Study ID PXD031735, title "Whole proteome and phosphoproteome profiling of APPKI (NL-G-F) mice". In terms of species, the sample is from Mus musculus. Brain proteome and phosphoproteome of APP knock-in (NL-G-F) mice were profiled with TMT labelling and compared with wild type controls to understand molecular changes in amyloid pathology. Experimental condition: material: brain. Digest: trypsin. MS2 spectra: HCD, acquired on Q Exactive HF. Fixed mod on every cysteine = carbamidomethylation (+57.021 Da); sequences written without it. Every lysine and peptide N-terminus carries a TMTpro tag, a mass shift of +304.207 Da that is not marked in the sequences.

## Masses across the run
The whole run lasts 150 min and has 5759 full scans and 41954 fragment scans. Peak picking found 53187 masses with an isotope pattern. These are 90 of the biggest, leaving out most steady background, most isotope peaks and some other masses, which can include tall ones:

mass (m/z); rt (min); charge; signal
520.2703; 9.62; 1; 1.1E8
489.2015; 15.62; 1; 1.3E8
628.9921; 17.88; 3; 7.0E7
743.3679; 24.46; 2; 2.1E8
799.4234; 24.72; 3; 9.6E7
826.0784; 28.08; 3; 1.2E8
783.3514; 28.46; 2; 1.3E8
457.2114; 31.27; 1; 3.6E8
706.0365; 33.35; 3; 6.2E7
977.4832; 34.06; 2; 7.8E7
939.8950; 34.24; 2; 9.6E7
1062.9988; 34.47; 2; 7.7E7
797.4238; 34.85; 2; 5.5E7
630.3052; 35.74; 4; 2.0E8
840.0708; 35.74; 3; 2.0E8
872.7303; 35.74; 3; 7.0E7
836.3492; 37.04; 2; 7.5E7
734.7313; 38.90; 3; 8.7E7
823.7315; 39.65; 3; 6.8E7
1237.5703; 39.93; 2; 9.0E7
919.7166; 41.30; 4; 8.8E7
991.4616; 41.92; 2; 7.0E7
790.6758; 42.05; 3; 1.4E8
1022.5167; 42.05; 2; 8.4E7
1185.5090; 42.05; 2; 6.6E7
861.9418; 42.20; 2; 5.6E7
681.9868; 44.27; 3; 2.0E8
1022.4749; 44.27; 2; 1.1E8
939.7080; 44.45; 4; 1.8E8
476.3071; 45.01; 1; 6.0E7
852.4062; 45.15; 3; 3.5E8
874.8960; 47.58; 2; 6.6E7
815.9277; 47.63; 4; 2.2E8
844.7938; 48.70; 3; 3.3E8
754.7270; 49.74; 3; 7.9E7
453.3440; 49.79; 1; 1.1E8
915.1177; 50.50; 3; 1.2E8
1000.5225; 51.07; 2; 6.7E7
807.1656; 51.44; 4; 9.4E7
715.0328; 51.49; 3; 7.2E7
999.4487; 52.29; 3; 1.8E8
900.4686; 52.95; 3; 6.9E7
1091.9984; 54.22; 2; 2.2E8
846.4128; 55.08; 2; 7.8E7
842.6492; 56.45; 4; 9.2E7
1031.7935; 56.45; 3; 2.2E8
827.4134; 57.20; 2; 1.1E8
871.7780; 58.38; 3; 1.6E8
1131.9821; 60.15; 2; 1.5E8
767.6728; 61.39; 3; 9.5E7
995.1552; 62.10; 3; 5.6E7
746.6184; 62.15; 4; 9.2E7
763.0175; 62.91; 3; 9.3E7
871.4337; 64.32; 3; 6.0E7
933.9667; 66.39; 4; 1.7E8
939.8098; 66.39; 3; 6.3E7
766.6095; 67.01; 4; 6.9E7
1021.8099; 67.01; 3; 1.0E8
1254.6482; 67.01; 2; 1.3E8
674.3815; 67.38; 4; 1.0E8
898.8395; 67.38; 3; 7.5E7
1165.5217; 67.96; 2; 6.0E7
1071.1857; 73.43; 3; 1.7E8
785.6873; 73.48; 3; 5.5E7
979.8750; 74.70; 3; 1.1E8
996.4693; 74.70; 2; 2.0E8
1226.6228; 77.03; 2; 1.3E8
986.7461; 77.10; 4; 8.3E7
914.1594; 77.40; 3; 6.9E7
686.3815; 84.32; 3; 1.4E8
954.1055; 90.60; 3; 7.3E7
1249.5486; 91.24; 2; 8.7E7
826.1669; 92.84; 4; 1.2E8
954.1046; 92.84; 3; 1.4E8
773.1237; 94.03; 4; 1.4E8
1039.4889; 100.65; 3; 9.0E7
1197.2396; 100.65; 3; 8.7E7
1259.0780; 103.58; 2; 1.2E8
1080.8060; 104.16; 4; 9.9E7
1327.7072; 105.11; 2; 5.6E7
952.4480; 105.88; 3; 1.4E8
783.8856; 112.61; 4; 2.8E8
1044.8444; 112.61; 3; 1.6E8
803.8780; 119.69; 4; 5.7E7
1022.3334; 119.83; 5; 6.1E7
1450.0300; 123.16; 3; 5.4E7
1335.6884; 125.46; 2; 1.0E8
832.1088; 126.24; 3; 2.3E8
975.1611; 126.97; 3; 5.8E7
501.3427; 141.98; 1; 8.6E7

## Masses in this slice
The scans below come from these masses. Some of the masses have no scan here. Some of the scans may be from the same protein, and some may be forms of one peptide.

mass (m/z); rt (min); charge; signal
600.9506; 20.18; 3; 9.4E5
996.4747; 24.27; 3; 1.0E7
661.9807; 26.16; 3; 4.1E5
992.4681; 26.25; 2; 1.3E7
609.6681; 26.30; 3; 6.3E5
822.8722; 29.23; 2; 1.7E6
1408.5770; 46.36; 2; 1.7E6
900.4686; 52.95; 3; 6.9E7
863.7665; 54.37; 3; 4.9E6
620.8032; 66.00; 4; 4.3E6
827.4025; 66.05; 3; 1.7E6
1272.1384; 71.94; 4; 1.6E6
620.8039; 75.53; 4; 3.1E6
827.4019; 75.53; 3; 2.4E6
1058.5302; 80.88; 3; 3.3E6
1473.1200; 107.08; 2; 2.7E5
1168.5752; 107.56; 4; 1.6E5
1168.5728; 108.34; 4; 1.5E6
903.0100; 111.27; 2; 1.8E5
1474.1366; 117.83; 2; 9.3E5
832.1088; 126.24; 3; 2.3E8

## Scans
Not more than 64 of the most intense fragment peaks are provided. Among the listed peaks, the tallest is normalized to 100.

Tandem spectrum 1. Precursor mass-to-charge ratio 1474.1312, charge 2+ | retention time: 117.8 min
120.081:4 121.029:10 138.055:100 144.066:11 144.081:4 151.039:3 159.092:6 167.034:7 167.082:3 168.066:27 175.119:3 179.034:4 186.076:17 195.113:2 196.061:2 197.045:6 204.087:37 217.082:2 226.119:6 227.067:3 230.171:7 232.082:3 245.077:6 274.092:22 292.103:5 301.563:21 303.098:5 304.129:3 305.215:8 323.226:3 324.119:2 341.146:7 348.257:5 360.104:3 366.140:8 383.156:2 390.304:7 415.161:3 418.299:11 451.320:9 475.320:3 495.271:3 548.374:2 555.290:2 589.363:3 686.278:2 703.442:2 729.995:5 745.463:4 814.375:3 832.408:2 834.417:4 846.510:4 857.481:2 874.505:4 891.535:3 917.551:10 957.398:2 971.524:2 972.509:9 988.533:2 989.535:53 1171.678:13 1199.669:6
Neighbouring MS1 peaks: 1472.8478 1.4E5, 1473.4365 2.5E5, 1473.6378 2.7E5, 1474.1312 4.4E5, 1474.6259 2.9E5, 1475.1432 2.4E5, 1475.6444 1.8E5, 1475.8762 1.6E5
Assignments:
ion	m/z
imm. F	120.081
imm. W	159.092
cleaved tag	305.215
internal PQD	341.146
internal DED	360.104
a1	390.304
b1	418.299
b2	475.320
b3	589.363
b4	745.463
a5	846.510
b5-NH3	857.481
b5	874.505
b6-H2O	971.524
b6-NH3	972.509
b6	989.535
a8	1171.678
b8	1199.669
Candidates:
- LGNREDPLPQDS(ph)FEGVDEDEWD selected as M+1, 0.40
- LGNREDPLPQ(deam)DS(ph)FEGVDEDEWD, 0.40
- something unlisted, 0.20
From: Coronin-7 (Coro7, Q9D2V7), if the peptide is right

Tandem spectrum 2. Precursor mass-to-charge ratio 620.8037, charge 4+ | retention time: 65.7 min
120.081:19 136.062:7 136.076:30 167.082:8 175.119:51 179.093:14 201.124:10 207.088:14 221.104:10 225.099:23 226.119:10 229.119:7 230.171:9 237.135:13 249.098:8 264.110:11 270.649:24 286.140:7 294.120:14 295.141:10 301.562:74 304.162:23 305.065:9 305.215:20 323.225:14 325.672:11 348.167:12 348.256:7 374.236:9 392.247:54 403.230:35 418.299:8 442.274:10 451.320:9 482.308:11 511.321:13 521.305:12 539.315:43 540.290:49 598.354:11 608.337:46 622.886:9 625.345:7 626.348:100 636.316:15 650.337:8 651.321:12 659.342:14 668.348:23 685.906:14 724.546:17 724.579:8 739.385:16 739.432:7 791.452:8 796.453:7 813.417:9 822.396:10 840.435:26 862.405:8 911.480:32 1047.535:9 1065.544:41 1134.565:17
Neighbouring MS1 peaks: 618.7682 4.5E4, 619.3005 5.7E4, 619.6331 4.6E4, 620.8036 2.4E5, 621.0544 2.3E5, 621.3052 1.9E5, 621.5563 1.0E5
Assignments:
ion	m/z
imm. F	120.081
y1	175.119
internal SL	201.124
internal SH-H2O	207.088
internal SH	225.099
internal PQ	226.119
internal DL	229.119
internal HV	237.135
y4 2+	270.649
internal LGD	286.140
y2	304.162
internal HS(ph)	305.065
cleaved tag	305.215
y5-H2O 2+	325.672
b1	392.247
y3	403.230
a2	511.321
b2-H2O	521.305
b2	539.315
y4	540.290
a3	598.354
b3-H2O	608.337
b3	626.348
y11-H3PO4 2+	636.316
y5-H2O	650.337
y5-NH3	651.321
b10-H3PO4 2+	659.342
y5	668.348
y6	739.385
b4	739.432
b5	796.453
y15-H3PO4 2+	822.396
y7	840.435
b13-H2O 2+	862.405
b6	911.480
y9-H2O	1047.535
y9	1065.544
y10-H3PO4	1134.565
Candidates:
- SFSLGDLSHS(ph)PQTAQHVER, 0.99
From: Coiled-coil domain-containing protein 177 (Ccdc177, Q3UHB8)

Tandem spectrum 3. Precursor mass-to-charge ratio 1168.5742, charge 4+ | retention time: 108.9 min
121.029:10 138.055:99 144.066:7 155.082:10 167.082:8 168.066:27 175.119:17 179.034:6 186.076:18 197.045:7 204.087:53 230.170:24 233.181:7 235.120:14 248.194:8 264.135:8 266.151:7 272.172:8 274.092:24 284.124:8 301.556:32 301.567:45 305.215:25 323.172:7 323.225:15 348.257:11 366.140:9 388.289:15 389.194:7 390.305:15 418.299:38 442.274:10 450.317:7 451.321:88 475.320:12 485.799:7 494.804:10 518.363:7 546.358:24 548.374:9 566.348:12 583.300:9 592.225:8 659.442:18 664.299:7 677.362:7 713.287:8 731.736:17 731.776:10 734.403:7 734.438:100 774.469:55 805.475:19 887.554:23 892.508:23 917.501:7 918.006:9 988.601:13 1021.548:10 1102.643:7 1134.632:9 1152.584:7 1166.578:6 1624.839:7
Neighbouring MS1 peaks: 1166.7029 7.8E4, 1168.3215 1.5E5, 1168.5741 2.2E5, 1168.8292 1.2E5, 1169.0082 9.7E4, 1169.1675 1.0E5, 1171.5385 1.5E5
Assignments:
ion	m/z
internal PH	235.120
internal PAD	284.124
cleaved tag	305.215
a1	390.305
b1	418.299
y1	451.321
b2	475.320
a3	518.363
b3	546.358
y2	566.348
b4	659.442
y4	734.438
b5	774.469
y5	805.475
b6	887.554
y6	892.508
y15 2+	917.501
y15 2+ 13C	918.006
b7	988.601
y7	1021.548
b8	1102.643
y8	1134.632
b21-H3PO4 2+	1166.578
b14	1624.839
Candidates:
- IGALDLTNSSSSSSPTTTTHS(ph)PAAS(ph)PPPHTAVLESAPADK selected as M+2, 0.25
- IGALDLTNSSSSSSPT(ph)TTTHSPAAS(ph)PPPHTAVLESAPADK selected as M+2, 0.05
- IGALDLTNSSSSSSPTTTT(ph)HSPAAS(ph)PPPHTAVLESAPADK selected as M+2, 0.05
- IGALDLTNSSSSSSPTT(ph)TTHSPAAS(ph)PPPHTAVLESAPADK selected as M+2, 0.05
- something unlisted, 0.60
From: Ras-specific guanine nucleotide-releasing factor 2 (Rasgrf2, P70392), if the peptide is right

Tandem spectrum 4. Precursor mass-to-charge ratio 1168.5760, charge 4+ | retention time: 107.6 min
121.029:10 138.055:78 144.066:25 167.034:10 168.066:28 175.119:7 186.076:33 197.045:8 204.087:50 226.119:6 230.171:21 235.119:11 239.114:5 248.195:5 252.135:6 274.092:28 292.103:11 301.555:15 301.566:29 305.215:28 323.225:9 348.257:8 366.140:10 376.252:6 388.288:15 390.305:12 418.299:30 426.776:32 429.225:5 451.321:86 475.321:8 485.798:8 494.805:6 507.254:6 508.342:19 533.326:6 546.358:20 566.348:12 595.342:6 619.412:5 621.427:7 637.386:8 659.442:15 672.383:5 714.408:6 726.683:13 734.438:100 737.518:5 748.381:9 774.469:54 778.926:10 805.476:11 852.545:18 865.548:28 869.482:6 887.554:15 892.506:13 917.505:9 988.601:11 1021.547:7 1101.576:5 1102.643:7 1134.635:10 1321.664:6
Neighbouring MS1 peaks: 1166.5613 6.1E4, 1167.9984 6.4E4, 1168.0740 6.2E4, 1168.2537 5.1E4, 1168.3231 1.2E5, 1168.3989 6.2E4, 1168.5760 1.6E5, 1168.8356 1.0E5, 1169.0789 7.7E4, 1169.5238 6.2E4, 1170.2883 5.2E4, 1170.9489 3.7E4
Assignments:
ion	m/z
cleaved tag	305.215
a1	390.305
b1	418.299
internal PPPH	429.225
y1	451.321
b2	475.321
b3	546.358
y2	566.348
y3	637.386
b4	659.442
y4	734.438
b5	774.469
y5	805.476
b6	887.554
y6	892.506
y15 2+	917.505
b7	988.601
y7	1021.547
b8	1102.643
y8	1134.635
Candidates:
- IGALDLTNSSSSSSPTTTTHS(ph)PAAS(ph)PPPHTAVLESAPADK selected as M+2, 0.10
- IGALDLTNSSSSSS(ph)PTTTTHSPAAS(ph)PPPHTAVLESAPADK selected as M+2, 0.10
- IGALDLTNSSSSSS(ph)PTTTTHS(ph)PAASPPPHTAVLESAPADK selected as M+2, 0.10
- something unlisted, 0.70
From: Ras-specific guanine nucleotide-releasing factor 2 (Rasgrf2, P70392), if the peptide is right

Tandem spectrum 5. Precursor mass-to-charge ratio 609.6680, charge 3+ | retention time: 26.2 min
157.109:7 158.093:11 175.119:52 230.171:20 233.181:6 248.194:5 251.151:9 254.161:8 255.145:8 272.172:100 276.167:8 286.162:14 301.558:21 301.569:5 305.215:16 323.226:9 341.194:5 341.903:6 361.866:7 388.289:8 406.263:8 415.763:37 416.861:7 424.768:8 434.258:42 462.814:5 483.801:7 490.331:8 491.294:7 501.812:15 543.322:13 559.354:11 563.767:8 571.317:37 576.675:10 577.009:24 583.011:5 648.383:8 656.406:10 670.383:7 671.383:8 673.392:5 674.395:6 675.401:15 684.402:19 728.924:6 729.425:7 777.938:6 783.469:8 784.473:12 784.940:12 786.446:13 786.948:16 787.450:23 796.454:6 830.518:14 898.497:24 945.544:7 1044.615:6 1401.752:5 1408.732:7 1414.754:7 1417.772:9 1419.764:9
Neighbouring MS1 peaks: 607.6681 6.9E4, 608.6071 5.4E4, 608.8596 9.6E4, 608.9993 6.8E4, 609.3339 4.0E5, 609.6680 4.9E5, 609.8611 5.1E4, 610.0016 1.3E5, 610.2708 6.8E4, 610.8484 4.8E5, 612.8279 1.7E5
Assignments:
ion	m/z
y1-H2O	157.109
y1-NH3	158.093
y1	175.119
internal HL	251.151
y2-H2O	254.161
y2-NH3	255.145
y2	272.172
b2 2+	286.162
cleaved tag	305.215
y3-H3PO4	341.194
a1	406.263
y5-H3PO4 2+	415.763
b1	434.258
internal GK	490.331
a2	543.322
b2	571.317
precursor-H3PO4 3+	576.675
precursor-H3PO4 3+ 13C	577.009
a3	656.406
b3	684.402
b8-H3PO4 2+	728.924
b8-H3PO4 2+ 13C	729.425
b4	783.469
b4 13C	784.473
y5-H3PO4	830.518
b5	898.497
y6-H3PO4	945.544
y7-H3PO4	1044.615
Candidates:
- EHLVDGKS(ph)PR selected as M+1, 0.99
From: Ras-specific guanine nucleotide-releasing factor 2 (Rasgrf2, P70392)

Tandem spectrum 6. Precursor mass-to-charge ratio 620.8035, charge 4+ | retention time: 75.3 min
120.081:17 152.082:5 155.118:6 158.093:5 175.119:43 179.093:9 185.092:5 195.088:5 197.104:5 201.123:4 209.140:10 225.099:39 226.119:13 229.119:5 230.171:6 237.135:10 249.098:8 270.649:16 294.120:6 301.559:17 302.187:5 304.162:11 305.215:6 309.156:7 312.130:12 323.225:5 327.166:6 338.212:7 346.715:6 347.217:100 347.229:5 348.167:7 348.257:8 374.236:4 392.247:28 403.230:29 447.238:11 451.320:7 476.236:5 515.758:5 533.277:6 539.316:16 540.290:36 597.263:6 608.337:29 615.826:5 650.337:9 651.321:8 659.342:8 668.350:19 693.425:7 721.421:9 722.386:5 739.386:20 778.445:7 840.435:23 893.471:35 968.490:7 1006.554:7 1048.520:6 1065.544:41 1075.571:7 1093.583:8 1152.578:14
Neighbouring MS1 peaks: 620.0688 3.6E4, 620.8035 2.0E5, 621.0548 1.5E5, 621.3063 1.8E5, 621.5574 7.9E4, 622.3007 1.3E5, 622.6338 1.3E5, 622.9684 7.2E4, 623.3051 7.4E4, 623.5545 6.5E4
The same precursor as scan 2, but 10 min later. A modification may sit on another residue here, which would move the fragments between the two sites. Shared peaks include scan 2's y2, y3, y4, y4 2+, y5, y6, y7 and y9.
Assignments:
ion	m/z
imm. F	120.081
y1-NH3	158.093
y1	175.119
internal SP	185.092
internal SH-CO	197.104
internal LS	201.123
internal HV-CO	209.140
internal SH	225.099
internal PQ	226.119
internal DL	229.119
internal HV	237.135
y4 2+	270.649
internal SHS-H2O	294.120
y2	304.162
cleaved tag	305.215
internal PQT-H2O	309.156
internal SHS	312.130
internal PQT	327.166
b1	392.247
y3	403.230
y8-NH3 2+	476.236
y9 2+	533.277
b2	539.316
y4	540.290
b3-H3PO4	608.337
b9-H3PO4 2+	615.826
y5-H2O	650.337
y5-NH3	651.321
b10-H3PO4 2+	659.342
y5	668.350
b4-H3PO4	721.421
y6	739.386
b5-H3PO4	778.445
y7	840.435
b6-H3PO4	893.471
y8	968.490
b7-H3PO4	1006.554
y9-NH3	1048.520
y9	1065.544
b8-H3PO4	1093.583
y10	1152.578
Candidates:
- SFS(ph)LGDLSHSPQTAQHVER, 0.99
From: Coiled-coil domain-containing protein 177 (Ccdc177, Q3UHB8)

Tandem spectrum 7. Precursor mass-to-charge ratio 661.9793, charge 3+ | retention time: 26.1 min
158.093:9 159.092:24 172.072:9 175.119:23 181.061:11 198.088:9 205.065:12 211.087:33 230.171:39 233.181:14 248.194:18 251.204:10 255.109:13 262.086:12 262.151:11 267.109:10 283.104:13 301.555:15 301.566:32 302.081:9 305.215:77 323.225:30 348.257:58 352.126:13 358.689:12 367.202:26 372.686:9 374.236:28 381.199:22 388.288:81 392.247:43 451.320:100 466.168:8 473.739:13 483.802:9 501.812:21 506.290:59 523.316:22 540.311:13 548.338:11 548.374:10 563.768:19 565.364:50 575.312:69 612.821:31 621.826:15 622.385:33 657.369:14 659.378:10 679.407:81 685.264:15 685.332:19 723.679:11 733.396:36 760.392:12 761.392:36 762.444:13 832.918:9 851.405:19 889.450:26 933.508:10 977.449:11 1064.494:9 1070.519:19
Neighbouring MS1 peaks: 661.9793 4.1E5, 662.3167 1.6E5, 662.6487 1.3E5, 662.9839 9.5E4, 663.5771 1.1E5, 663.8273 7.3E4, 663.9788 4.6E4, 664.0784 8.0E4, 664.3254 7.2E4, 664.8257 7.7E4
Assignments:
ion	m/z
imm. W	159.092
internal M(ox)GG	262.086
cleaved tag	305.215
b1	392.247
y1	451.320
b2	506.290
y2-NH3	548.338
y2	565.364
b3-H3PO4	575.312
y3	622.385
y4	679.407
b4-H3PO4	761.392
y5-CH4SO	762.444
b5-H3PO4	889.450
y7-CH4SO	933.508
Candidates:
- SNS(ph)WQGNM(ox)GGNK, 0.99
From: Disintegrin and metalloproteinase domain-containing protein 22 (Adam22, Q9R1V6)

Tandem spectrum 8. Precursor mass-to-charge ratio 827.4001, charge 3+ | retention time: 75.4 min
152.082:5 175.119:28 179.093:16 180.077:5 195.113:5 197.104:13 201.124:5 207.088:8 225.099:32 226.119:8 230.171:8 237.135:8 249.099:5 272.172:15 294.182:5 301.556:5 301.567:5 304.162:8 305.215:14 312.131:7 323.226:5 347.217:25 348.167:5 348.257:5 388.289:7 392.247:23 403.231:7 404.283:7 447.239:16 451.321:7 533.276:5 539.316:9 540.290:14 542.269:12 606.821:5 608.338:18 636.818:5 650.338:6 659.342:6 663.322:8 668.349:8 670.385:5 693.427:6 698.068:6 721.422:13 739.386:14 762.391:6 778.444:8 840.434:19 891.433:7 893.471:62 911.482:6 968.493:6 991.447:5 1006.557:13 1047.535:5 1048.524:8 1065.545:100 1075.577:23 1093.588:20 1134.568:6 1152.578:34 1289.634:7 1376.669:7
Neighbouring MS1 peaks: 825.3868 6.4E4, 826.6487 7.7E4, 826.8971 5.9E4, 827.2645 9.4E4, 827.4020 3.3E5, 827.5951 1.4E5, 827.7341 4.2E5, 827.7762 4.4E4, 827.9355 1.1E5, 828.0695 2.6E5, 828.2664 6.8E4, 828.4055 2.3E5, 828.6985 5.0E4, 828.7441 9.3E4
Same neutral mass as scan 6, in a different charge state and at about the same time. Recurring here: that scan's y4, y5, y6, y7, y8, y9, y9 2+ and y10.
Assignments:
ion	m/z
y1	175.119
internal SH-CO	197.104
internal LS	201.124
internal SH-H2O	207.088
internal SH	225.099
internal PQ	226.119
internal HV	237.135
y2	304.162
cleaved tag	305.215
internal SHS	312.131
b1	392.247
y3	403.231
y9 2+	533.276
b2	539.316
y4	540.290
b3-H3PO4	608.338
y5-H2O	650.338
b10-H3PO4 2+	659.342
internal PQTAQH	663.322
y5	668.349
b4-H3PO4	721.422
y6	739.386
b5-H3PO4	778.444
y7	840.434
b6-H3PO4	893.471
y8	968.493
b6	991.447
b7-H3PO4	1006.557
y9-H2O	1047.535
y9-NH3	1048.524
y9	1065.545
b8-H3PO4	1093.588
y10-H2O	1134.568
y10	1152.578
y11	1289.634
y12	1376.669
Candidates:
- SFS(ph)LGDLSHSPQTAQHVER, 0.99
From: Coiled-coil domain-containing protein 177 (Ccdc177, Q3UHB8)

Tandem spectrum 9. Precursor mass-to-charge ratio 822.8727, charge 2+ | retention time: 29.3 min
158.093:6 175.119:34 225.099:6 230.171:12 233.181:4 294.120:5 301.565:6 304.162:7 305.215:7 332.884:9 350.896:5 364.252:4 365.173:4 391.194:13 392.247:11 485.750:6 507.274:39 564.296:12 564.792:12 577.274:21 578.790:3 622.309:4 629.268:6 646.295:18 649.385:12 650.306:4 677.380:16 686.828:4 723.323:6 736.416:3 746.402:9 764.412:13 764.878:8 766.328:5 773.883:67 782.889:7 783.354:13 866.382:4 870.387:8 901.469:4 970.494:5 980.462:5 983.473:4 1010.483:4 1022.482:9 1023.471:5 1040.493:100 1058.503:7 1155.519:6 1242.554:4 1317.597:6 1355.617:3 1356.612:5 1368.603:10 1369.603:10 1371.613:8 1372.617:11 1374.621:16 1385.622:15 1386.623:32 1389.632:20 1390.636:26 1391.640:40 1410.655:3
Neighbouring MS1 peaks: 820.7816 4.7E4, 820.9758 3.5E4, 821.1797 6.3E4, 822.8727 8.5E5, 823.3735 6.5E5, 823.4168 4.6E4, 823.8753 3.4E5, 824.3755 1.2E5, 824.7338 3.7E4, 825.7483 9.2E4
Assignments:
ion	m/z
y1-NH3	158.093
y1	175.119
internal SH	225.099
y2	304.162
cleaved tag	305.215
y3	391.194
b7-H3PO4 2+	485.750
y4	577.274
b8-H3PO4 2+	578.790
b9-H3PO4 2+	622.309
y5-H2O	646.295
b10-H3PO4 2+	686.828
b5-H3PO4	746.402
precursor-H3PO4 2+	773.883
y6-H2O	783.354
y7-H2O	870.387
b7-H3PO4	970.494
y8-H2O	983.473
y9-H2O	1040.493
y9	1058.503
y10-H2O	1155.519
Candidates:
- S(ph)N(deam)GLSHSWSER, 0.65
- something unlisted, 0.35
From: Disintegrin and metalloproteinase domain-containing protein 22 (Adam22, Q9R1V6), if the peptide is right

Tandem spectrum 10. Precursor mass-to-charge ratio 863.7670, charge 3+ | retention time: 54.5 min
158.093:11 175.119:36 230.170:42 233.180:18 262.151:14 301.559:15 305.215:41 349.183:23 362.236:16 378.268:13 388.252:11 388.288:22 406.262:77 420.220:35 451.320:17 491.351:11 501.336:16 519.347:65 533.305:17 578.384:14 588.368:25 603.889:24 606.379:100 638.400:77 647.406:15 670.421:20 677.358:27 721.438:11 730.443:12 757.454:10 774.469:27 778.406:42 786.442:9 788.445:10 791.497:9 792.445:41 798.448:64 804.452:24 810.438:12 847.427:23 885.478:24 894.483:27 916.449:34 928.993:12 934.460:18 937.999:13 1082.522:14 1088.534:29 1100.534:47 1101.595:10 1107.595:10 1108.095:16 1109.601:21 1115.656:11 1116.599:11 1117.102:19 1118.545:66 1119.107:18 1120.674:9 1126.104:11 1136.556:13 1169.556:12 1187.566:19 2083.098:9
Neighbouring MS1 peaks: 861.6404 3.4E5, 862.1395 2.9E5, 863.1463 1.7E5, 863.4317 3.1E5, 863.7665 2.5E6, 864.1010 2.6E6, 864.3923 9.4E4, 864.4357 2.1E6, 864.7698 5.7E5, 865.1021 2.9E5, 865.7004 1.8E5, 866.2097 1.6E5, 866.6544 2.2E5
Assignments:
ion	m/z
y1-NH3	158.093
y1	175.119
y2	262.151
cleaved tag	305.215
y3	349.183
a1	378.268
b1	406.262
y4	420.220
a2	491.351
b2-H2O	501.336
b2	519.347
y5	533.305
a3	578.384
b3-H2O	588.368
b6 2+	603.889
b3	606.379
b7-H3PO4 2+	638.400
y7	677.358
b9-H3PO4 2+	730.443
b5	774.469
y8	778.406
y9-H3PO4	847.427
y10-H3PO4	934.460
y12-H3PO4	1118.545
Candidates:
- TLSPAKS(ph)PSSS(ph)TGSIASSR, 0.90
- TLSPAKS(ph)PSS(ph)STGSIASSR, 0.05
From: Disintegrin and metalloproteinase domain-containing protein 22 (Adam22, Q9R1V6)

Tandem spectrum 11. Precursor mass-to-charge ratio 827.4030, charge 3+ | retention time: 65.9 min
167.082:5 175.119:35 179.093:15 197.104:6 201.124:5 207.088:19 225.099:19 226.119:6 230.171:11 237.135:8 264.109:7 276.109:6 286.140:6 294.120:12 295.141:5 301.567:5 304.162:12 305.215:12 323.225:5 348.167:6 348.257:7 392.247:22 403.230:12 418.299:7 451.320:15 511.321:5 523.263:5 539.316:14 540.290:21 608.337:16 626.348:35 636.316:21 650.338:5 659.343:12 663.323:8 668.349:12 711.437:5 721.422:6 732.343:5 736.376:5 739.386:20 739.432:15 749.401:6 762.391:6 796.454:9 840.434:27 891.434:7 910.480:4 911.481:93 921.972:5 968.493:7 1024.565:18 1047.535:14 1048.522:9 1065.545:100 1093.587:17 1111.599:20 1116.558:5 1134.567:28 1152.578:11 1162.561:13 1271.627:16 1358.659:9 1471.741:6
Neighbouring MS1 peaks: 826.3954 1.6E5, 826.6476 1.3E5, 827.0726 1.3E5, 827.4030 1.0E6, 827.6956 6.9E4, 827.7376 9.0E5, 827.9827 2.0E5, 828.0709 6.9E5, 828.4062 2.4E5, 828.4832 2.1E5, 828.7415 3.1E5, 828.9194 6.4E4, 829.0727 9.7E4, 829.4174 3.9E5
The same neutral mass as scan 2, in a different charge state and at about the same time. Recurring here: scan 2's y1, y2, y3, y4, y5, y6, y7 and y9.
Assignments:
ion	m/z
y1	175.119
internal SH-CO	197.104
internal SL	201.124
internal SH-H2O	207.088
internal SH	225.099
internal PQ	226.119
internal HV	237.135
internal LGD	286.140
y2	304.162
cleaved tag	305.215
b1	392.247
y3	403.230
a2	511.321
y4-NH3	523.263
b2	539.316
y4	540.290
b3-H2O	608.337
b3	626.348
y11-H3PO4 2+	636.316
y5-H2O	650.338
b10-H3PO4 2+	659.343
internal PQTAQH	663.323
y5	668.349
a4	711.437
b4-H2O	721.422
y13-H3PO4 2+	736.376
y6	739.386
b4	739.432
b5	796.454
y7	840.434
b6	911.481
b15-H3PO4 2+	921.972
y8	968.493
b7	1024.565
y9-H2O	1047.535
y9-NH3	1048.522
y9	1065.545
b8-H2O	1093.587
b8	1111.599
y10-H3PO4	1134.567
y11-H3PO4	1271.627
y12-H3PO4	1358.659
y13-H3PO4	1471.741
Candidates:
- SFSLGDLSHS(ph)PQTAQHVER, 0.99
From: Coiled-coil domain-containing protein 177 (Ccdc177, Q3UHB8)

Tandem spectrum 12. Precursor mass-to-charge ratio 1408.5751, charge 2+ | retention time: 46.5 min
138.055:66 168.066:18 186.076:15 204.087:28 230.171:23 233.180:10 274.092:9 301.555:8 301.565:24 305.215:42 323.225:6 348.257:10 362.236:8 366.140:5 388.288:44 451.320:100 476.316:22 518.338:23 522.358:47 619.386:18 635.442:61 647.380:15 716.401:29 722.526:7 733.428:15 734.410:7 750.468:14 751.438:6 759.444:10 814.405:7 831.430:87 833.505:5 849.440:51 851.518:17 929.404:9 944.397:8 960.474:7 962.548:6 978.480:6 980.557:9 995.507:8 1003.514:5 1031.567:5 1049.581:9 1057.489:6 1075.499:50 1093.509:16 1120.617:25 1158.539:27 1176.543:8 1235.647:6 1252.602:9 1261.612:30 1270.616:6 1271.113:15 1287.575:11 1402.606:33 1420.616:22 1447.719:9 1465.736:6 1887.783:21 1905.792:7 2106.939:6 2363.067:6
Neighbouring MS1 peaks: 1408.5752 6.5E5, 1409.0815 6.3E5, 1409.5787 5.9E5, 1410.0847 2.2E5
Assignments: none made
Candidates: no peptide assigned

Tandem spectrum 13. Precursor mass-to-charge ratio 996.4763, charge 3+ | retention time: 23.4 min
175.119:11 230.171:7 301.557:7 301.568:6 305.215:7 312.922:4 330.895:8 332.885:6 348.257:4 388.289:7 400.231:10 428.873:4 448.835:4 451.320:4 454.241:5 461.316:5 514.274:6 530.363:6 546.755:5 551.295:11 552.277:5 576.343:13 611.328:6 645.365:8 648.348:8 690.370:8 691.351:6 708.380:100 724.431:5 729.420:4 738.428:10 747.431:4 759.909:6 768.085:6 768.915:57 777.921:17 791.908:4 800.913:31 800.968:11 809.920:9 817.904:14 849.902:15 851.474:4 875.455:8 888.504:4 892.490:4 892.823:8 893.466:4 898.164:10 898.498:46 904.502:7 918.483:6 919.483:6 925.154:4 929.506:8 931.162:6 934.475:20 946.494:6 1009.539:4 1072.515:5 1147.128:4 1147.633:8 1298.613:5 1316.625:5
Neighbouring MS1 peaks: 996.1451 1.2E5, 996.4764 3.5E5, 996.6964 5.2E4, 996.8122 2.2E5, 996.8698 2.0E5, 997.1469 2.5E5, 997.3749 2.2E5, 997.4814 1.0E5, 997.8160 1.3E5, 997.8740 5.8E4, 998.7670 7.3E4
Assignments:
ion	m/z
y1	175.119
cleaved tag	305.215
b1	461.316
y5	514.274
b2	576.343
y6	611.328
b3-H3PO4	645.365
y7-NH3	691.351
y7	708.380
b8-H3PO4 2+	738.428
b10-H3PO4 2+	851.474
b5-H3PO4	875.455
y9	934.475
b6-H3PO4	946.494
y17 2+	1072.515
y13-H3PO4	1316.625
Candidates:
- RDS(ph)TEAPKPESS(ph)PEPPPGQGR, 0.60
- RDST(ph)EAPKPESS(ph)PEPPPGQGR, 0.20
- RDS(ph)TEAPKPES(ph)SPEPPPGQGR, 0.15
From: Integrator complex subunit 1 (Ints1, Q6P4S8)

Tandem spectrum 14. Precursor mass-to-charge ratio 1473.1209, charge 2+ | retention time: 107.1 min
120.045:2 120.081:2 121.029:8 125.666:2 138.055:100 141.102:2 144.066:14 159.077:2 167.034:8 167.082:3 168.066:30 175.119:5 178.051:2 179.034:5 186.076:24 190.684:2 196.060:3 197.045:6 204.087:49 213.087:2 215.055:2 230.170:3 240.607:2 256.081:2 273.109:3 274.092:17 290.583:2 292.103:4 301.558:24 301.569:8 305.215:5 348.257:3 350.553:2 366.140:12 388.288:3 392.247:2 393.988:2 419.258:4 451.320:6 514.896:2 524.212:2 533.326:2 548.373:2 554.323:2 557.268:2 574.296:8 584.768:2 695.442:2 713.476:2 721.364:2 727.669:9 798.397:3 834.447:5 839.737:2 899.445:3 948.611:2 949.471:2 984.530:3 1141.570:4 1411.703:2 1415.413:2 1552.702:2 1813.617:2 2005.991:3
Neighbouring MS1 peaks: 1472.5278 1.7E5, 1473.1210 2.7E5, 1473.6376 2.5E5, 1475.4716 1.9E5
Assignments:
ion	m/z
imm. F	120.081
y1	175.119
cleaved tag	305.215
b1	419.258
a2	554.323
y5-NH3	557.268
y5	574.296
y6	721.364
b4	798.397
y7	834.447
b5	899.445
y8	949.471
b7	1141.570
Candidates:
- NYSETIEVDDS(ph)DEDDIFPTNSR, 0.90
From: Double-strand break repair protein MRE11 (Mre11, Q61216)

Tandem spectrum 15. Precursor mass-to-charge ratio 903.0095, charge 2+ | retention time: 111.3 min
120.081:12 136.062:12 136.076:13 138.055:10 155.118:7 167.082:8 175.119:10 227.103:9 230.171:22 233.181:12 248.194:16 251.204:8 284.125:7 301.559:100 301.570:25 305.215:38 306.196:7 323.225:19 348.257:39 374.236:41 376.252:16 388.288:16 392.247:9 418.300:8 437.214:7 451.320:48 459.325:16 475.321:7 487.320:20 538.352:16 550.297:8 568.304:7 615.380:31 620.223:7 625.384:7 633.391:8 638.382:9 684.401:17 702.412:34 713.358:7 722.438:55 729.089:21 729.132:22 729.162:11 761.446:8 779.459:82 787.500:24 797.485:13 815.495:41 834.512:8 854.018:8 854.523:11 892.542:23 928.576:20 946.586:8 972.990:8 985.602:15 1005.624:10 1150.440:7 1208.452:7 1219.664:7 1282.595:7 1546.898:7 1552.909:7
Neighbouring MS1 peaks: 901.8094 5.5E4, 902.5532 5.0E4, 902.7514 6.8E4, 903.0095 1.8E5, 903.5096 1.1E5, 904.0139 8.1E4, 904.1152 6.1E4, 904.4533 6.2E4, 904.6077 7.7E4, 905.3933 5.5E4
Assignments:
ion	m/z
cleaved tag	305.215
y1	451.320
b2-H3PO4	487.320
y2	538.352
b3-H3PO4	615.380
y3	625.384
b4-H3PO4	702.412
b3	713.358
y4	722.438
y5-H2O	761.446
y5	779.459
b5-H3PO4	815.495
precursor-H3PO4 2+	854.018
precursor-H3PO4 2+ 13C	854.523
y6	892.542
b6-H3PO4	928.576
b7-H3PO4	985.602
y7	1005.624
Candidates:
- S(ph)LQSLLGPSSK, 0.80
- SLQS(ph)LLGPSSK, 0.20
From: Coronin-7 (Coro7, Q9D2V7)

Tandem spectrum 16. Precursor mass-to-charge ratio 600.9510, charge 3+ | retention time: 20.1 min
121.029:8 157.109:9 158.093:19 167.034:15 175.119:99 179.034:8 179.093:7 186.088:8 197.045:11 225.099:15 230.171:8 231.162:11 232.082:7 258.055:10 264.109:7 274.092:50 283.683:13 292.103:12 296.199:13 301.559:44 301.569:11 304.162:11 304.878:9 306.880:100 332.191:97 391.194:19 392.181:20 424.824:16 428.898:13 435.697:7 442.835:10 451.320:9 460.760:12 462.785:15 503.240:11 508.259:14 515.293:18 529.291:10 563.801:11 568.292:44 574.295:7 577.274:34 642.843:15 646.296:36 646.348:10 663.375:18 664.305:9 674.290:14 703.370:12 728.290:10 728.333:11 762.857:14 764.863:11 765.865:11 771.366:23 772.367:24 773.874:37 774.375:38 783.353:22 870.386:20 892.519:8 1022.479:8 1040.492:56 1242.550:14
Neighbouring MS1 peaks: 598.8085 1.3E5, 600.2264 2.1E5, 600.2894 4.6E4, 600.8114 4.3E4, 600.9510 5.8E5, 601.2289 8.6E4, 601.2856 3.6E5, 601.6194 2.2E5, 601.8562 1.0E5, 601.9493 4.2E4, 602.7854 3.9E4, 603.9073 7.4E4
Assignments:
ion	m/z
y1-H2O	157.109
y1-NH3	158.093
y1	175.119
b1 2+	231.162
y2	304.162
y3	391.194
y6-H3PO4 2+	392.181
y7-H3PO4 2+	435.697
y4	577.274
y5-H3PO4	646.296
y6-H3PO4	783.353
y7-H3PO4	870.386
y9-H3PO4	1040.492
Candidates:
- RSNGLSHS(ph)WSER selected as M+1, 0.45
- something unlisted, 0.55
From: Disintegrin and metalloproteinase domain-containing protein 22 (Adam22, Q9R1V6), if the peptide is right

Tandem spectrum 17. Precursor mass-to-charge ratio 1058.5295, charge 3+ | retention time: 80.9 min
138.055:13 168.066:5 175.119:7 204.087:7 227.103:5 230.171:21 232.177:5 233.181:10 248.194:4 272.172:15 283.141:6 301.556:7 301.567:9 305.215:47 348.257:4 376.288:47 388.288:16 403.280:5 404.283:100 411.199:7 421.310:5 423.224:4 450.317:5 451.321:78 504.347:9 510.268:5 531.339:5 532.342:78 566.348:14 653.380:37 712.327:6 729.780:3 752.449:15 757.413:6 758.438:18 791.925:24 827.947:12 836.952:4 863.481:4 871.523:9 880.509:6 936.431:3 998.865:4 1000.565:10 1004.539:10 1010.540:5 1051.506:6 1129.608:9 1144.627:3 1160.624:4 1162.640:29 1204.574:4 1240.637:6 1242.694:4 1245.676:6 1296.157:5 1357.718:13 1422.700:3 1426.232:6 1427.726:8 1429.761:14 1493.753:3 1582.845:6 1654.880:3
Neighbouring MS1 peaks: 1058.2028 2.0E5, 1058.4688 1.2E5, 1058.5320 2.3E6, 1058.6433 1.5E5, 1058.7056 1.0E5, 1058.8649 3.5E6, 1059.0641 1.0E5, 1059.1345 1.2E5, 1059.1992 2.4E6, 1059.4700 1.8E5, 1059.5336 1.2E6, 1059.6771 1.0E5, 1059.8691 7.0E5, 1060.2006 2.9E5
Assignments:
ion	m/z
internal PE	227.103
internal PGQ	283.141
cleaved tag	305.215
a1	376.288
b1	404.283
internal PGQQ	411.199
y1	451.321
a2	504.347
internal PGQQV	510.268
b2	532.342
y2	566.348
y3	653.380
y4	752.449
b10 2+	757.413
b4	758.438
b11-H3PO4 2+	791.925
y5-NH3	863.481
b5	871.523
y5	880.509
b6	1000.565
b7	1129.608
y8-H2O	1144.627
y8	1162.640
b8	1242.694
y9-CH4SO	1245.676
b9	1357.718
y11-CH4SO	1429.761
y11	1493.753
b11-H3PO4	1582.845
Candidates:
- VQPEIEELDRS(ph)PSM(ox)PGQQVSDK, 0.99
From: Synaptotagmin-5 (Syt5, Q9R0N5)

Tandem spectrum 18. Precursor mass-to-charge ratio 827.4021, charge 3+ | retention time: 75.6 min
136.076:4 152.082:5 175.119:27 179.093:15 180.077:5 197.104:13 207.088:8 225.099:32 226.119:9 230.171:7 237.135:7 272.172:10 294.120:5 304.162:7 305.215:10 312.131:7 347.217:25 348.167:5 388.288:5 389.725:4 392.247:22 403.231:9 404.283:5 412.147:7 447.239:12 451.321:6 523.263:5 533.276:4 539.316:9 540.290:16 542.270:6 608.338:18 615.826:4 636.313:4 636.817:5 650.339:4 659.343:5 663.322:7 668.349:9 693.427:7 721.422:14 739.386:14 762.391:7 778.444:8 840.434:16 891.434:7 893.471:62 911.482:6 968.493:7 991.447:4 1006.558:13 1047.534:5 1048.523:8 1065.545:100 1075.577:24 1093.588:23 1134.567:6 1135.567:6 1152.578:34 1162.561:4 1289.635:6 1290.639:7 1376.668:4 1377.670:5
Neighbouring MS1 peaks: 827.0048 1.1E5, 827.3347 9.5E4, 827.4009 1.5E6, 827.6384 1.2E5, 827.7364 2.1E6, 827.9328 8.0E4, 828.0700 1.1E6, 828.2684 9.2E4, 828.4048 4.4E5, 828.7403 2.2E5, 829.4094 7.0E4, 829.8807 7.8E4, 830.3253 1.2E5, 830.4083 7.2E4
Same neutral mass as scan 6, at another charge and at about the same time. Recurring here: scan 6's y4, y5, y6, y7, y8, y9, y9 2+ and y10.
Assignments:
ion	m/z
y1	175.119
internal SH-CO	197.104
internal SH-H2O	207.088
internal SH	225.099
internal PQ	226.119
internal HV	237.135
internal SHS-H2O	294.120
y2	304.162
cleaved tag	305.215
internal SHS	312.131
b1	392.247
y3	403.231
y4-NH3	523.263
y9 2+	533.276
b2	539.316
y4	540.290
b3-H3PO4	608.338
b9-H3PO4 2+	615.826
y11-H2O 2+	636.313
y11-H2O 2+ 13C	636.817
y5-H2O	650.339
b10-H3PO4 2+	659.343
internal PQTAQH	663.322
y5	668.349
b4-H3PO4	721.422
y6	739.386
b5-H3PO4	778.444
y7	840.434
b6-H3PO4	893.471
y8	968.493
b6	991.447
b7-H3PO4	1006.558
y9-H2O	1047.534
y9-NH3	1048.523
y9	1065.545
b8-H3PO4	1093.588
y10-H2O	1134.567
y10-H2O 13C	1135.567
y10	1152.578
y11	1289.635
y11 13C	1290.639
y12	1376.668
y12 13C	1377.670
Candidates:
- SFS(ph)LGDLSHSPQTAQHVER, 0.99
From: Coiled-coil domain-containing protein 177 (Ccdc177, Q3UHB8)

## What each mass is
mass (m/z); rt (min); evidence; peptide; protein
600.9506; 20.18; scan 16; RSNGLSHS(ph)WSER selected as M+1 (only a guess); Adam22, if the peptide is right
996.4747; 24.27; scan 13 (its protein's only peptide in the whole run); RDS(ph)TEAPKPESS(ph)PEPPPGQGR (site uncertain); Ints1 (rests on one peptide)
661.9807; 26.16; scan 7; SNS(ph)WQGNM(ox)GGNK; Adam22
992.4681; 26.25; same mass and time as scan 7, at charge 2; SNS(ph)WQGNM(ox)GGNK; Adam22
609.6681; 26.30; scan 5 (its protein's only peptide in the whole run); EHLVDGKS(ph)PR selected as M+1; Rasgrf2 (rests on one peptide)
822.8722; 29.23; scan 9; S(ph)N(deam)GLSHSWSER (uncertain); Adam22, if the peptide is right
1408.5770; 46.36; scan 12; not assigned; -
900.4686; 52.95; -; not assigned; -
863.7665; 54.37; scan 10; TLSPAKS(ph)PSSS(ph)TGSIASSR (site uncertain); Adam22
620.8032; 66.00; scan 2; SFSLGDLSHS(ph)PQTAQHVER; Ccdc177
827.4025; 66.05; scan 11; SFSLGDLSHS(ph)PQTAQHVER; Ccdc177
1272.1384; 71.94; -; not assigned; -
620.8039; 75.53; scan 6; SFS(ph)LGDLSHSPQTAQHVER; Ccdc177
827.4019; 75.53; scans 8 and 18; SFS(ph)LGDLSHSPQTAQHVER; Ccdc177
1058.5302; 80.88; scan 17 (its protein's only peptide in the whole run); VQPEIEELDRS(ph)PSM(ox)PGQQVSDK; Syt5 (rests on one peptide)
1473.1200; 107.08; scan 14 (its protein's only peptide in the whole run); NYSETIEVDDS(ph)DEDDIFPTNSR; Mre11 (rests on one peptide)
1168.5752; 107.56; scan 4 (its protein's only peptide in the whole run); IGALDLTNSSSSSSPTTTTHS(ph)PAAS(ph)PPPHTAVLESAPADK selected as M+2 (only a guess); Rasgrf2, if the peptide is right (rests on one peptide)
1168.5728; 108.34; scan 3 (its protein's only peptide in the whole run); IGALDLTNSSSSSSPTTTTHS(ph)PAAS(ph)PPPHTAVLESAPADK selected as M+2 (only a guess); Rasgrf2, if the peptide is right (rests on one peptide)
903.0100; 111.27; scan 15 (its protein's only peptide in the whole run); S(ph)LQSLLGPSSK (site uncertain); Coro7 (rests on one peptide)
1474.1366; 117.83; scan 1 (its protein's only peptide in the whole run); LGNREDPLPQDS(ph)FEGVDEDEWD selected as M+1 (only a guess); Coro7, if the peptide is right (rests on one peptide)
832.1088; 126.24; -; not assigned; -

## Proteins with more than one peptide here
- Scans 7 and 10: 2 peptides of Disintegrin and metalloproteinase domain-containing protein 22 (Adam22, Q9R1V6). These scans cover residues 830-841 and 858-876 of its 904 residues. Scans 9 and 16 may belong here too.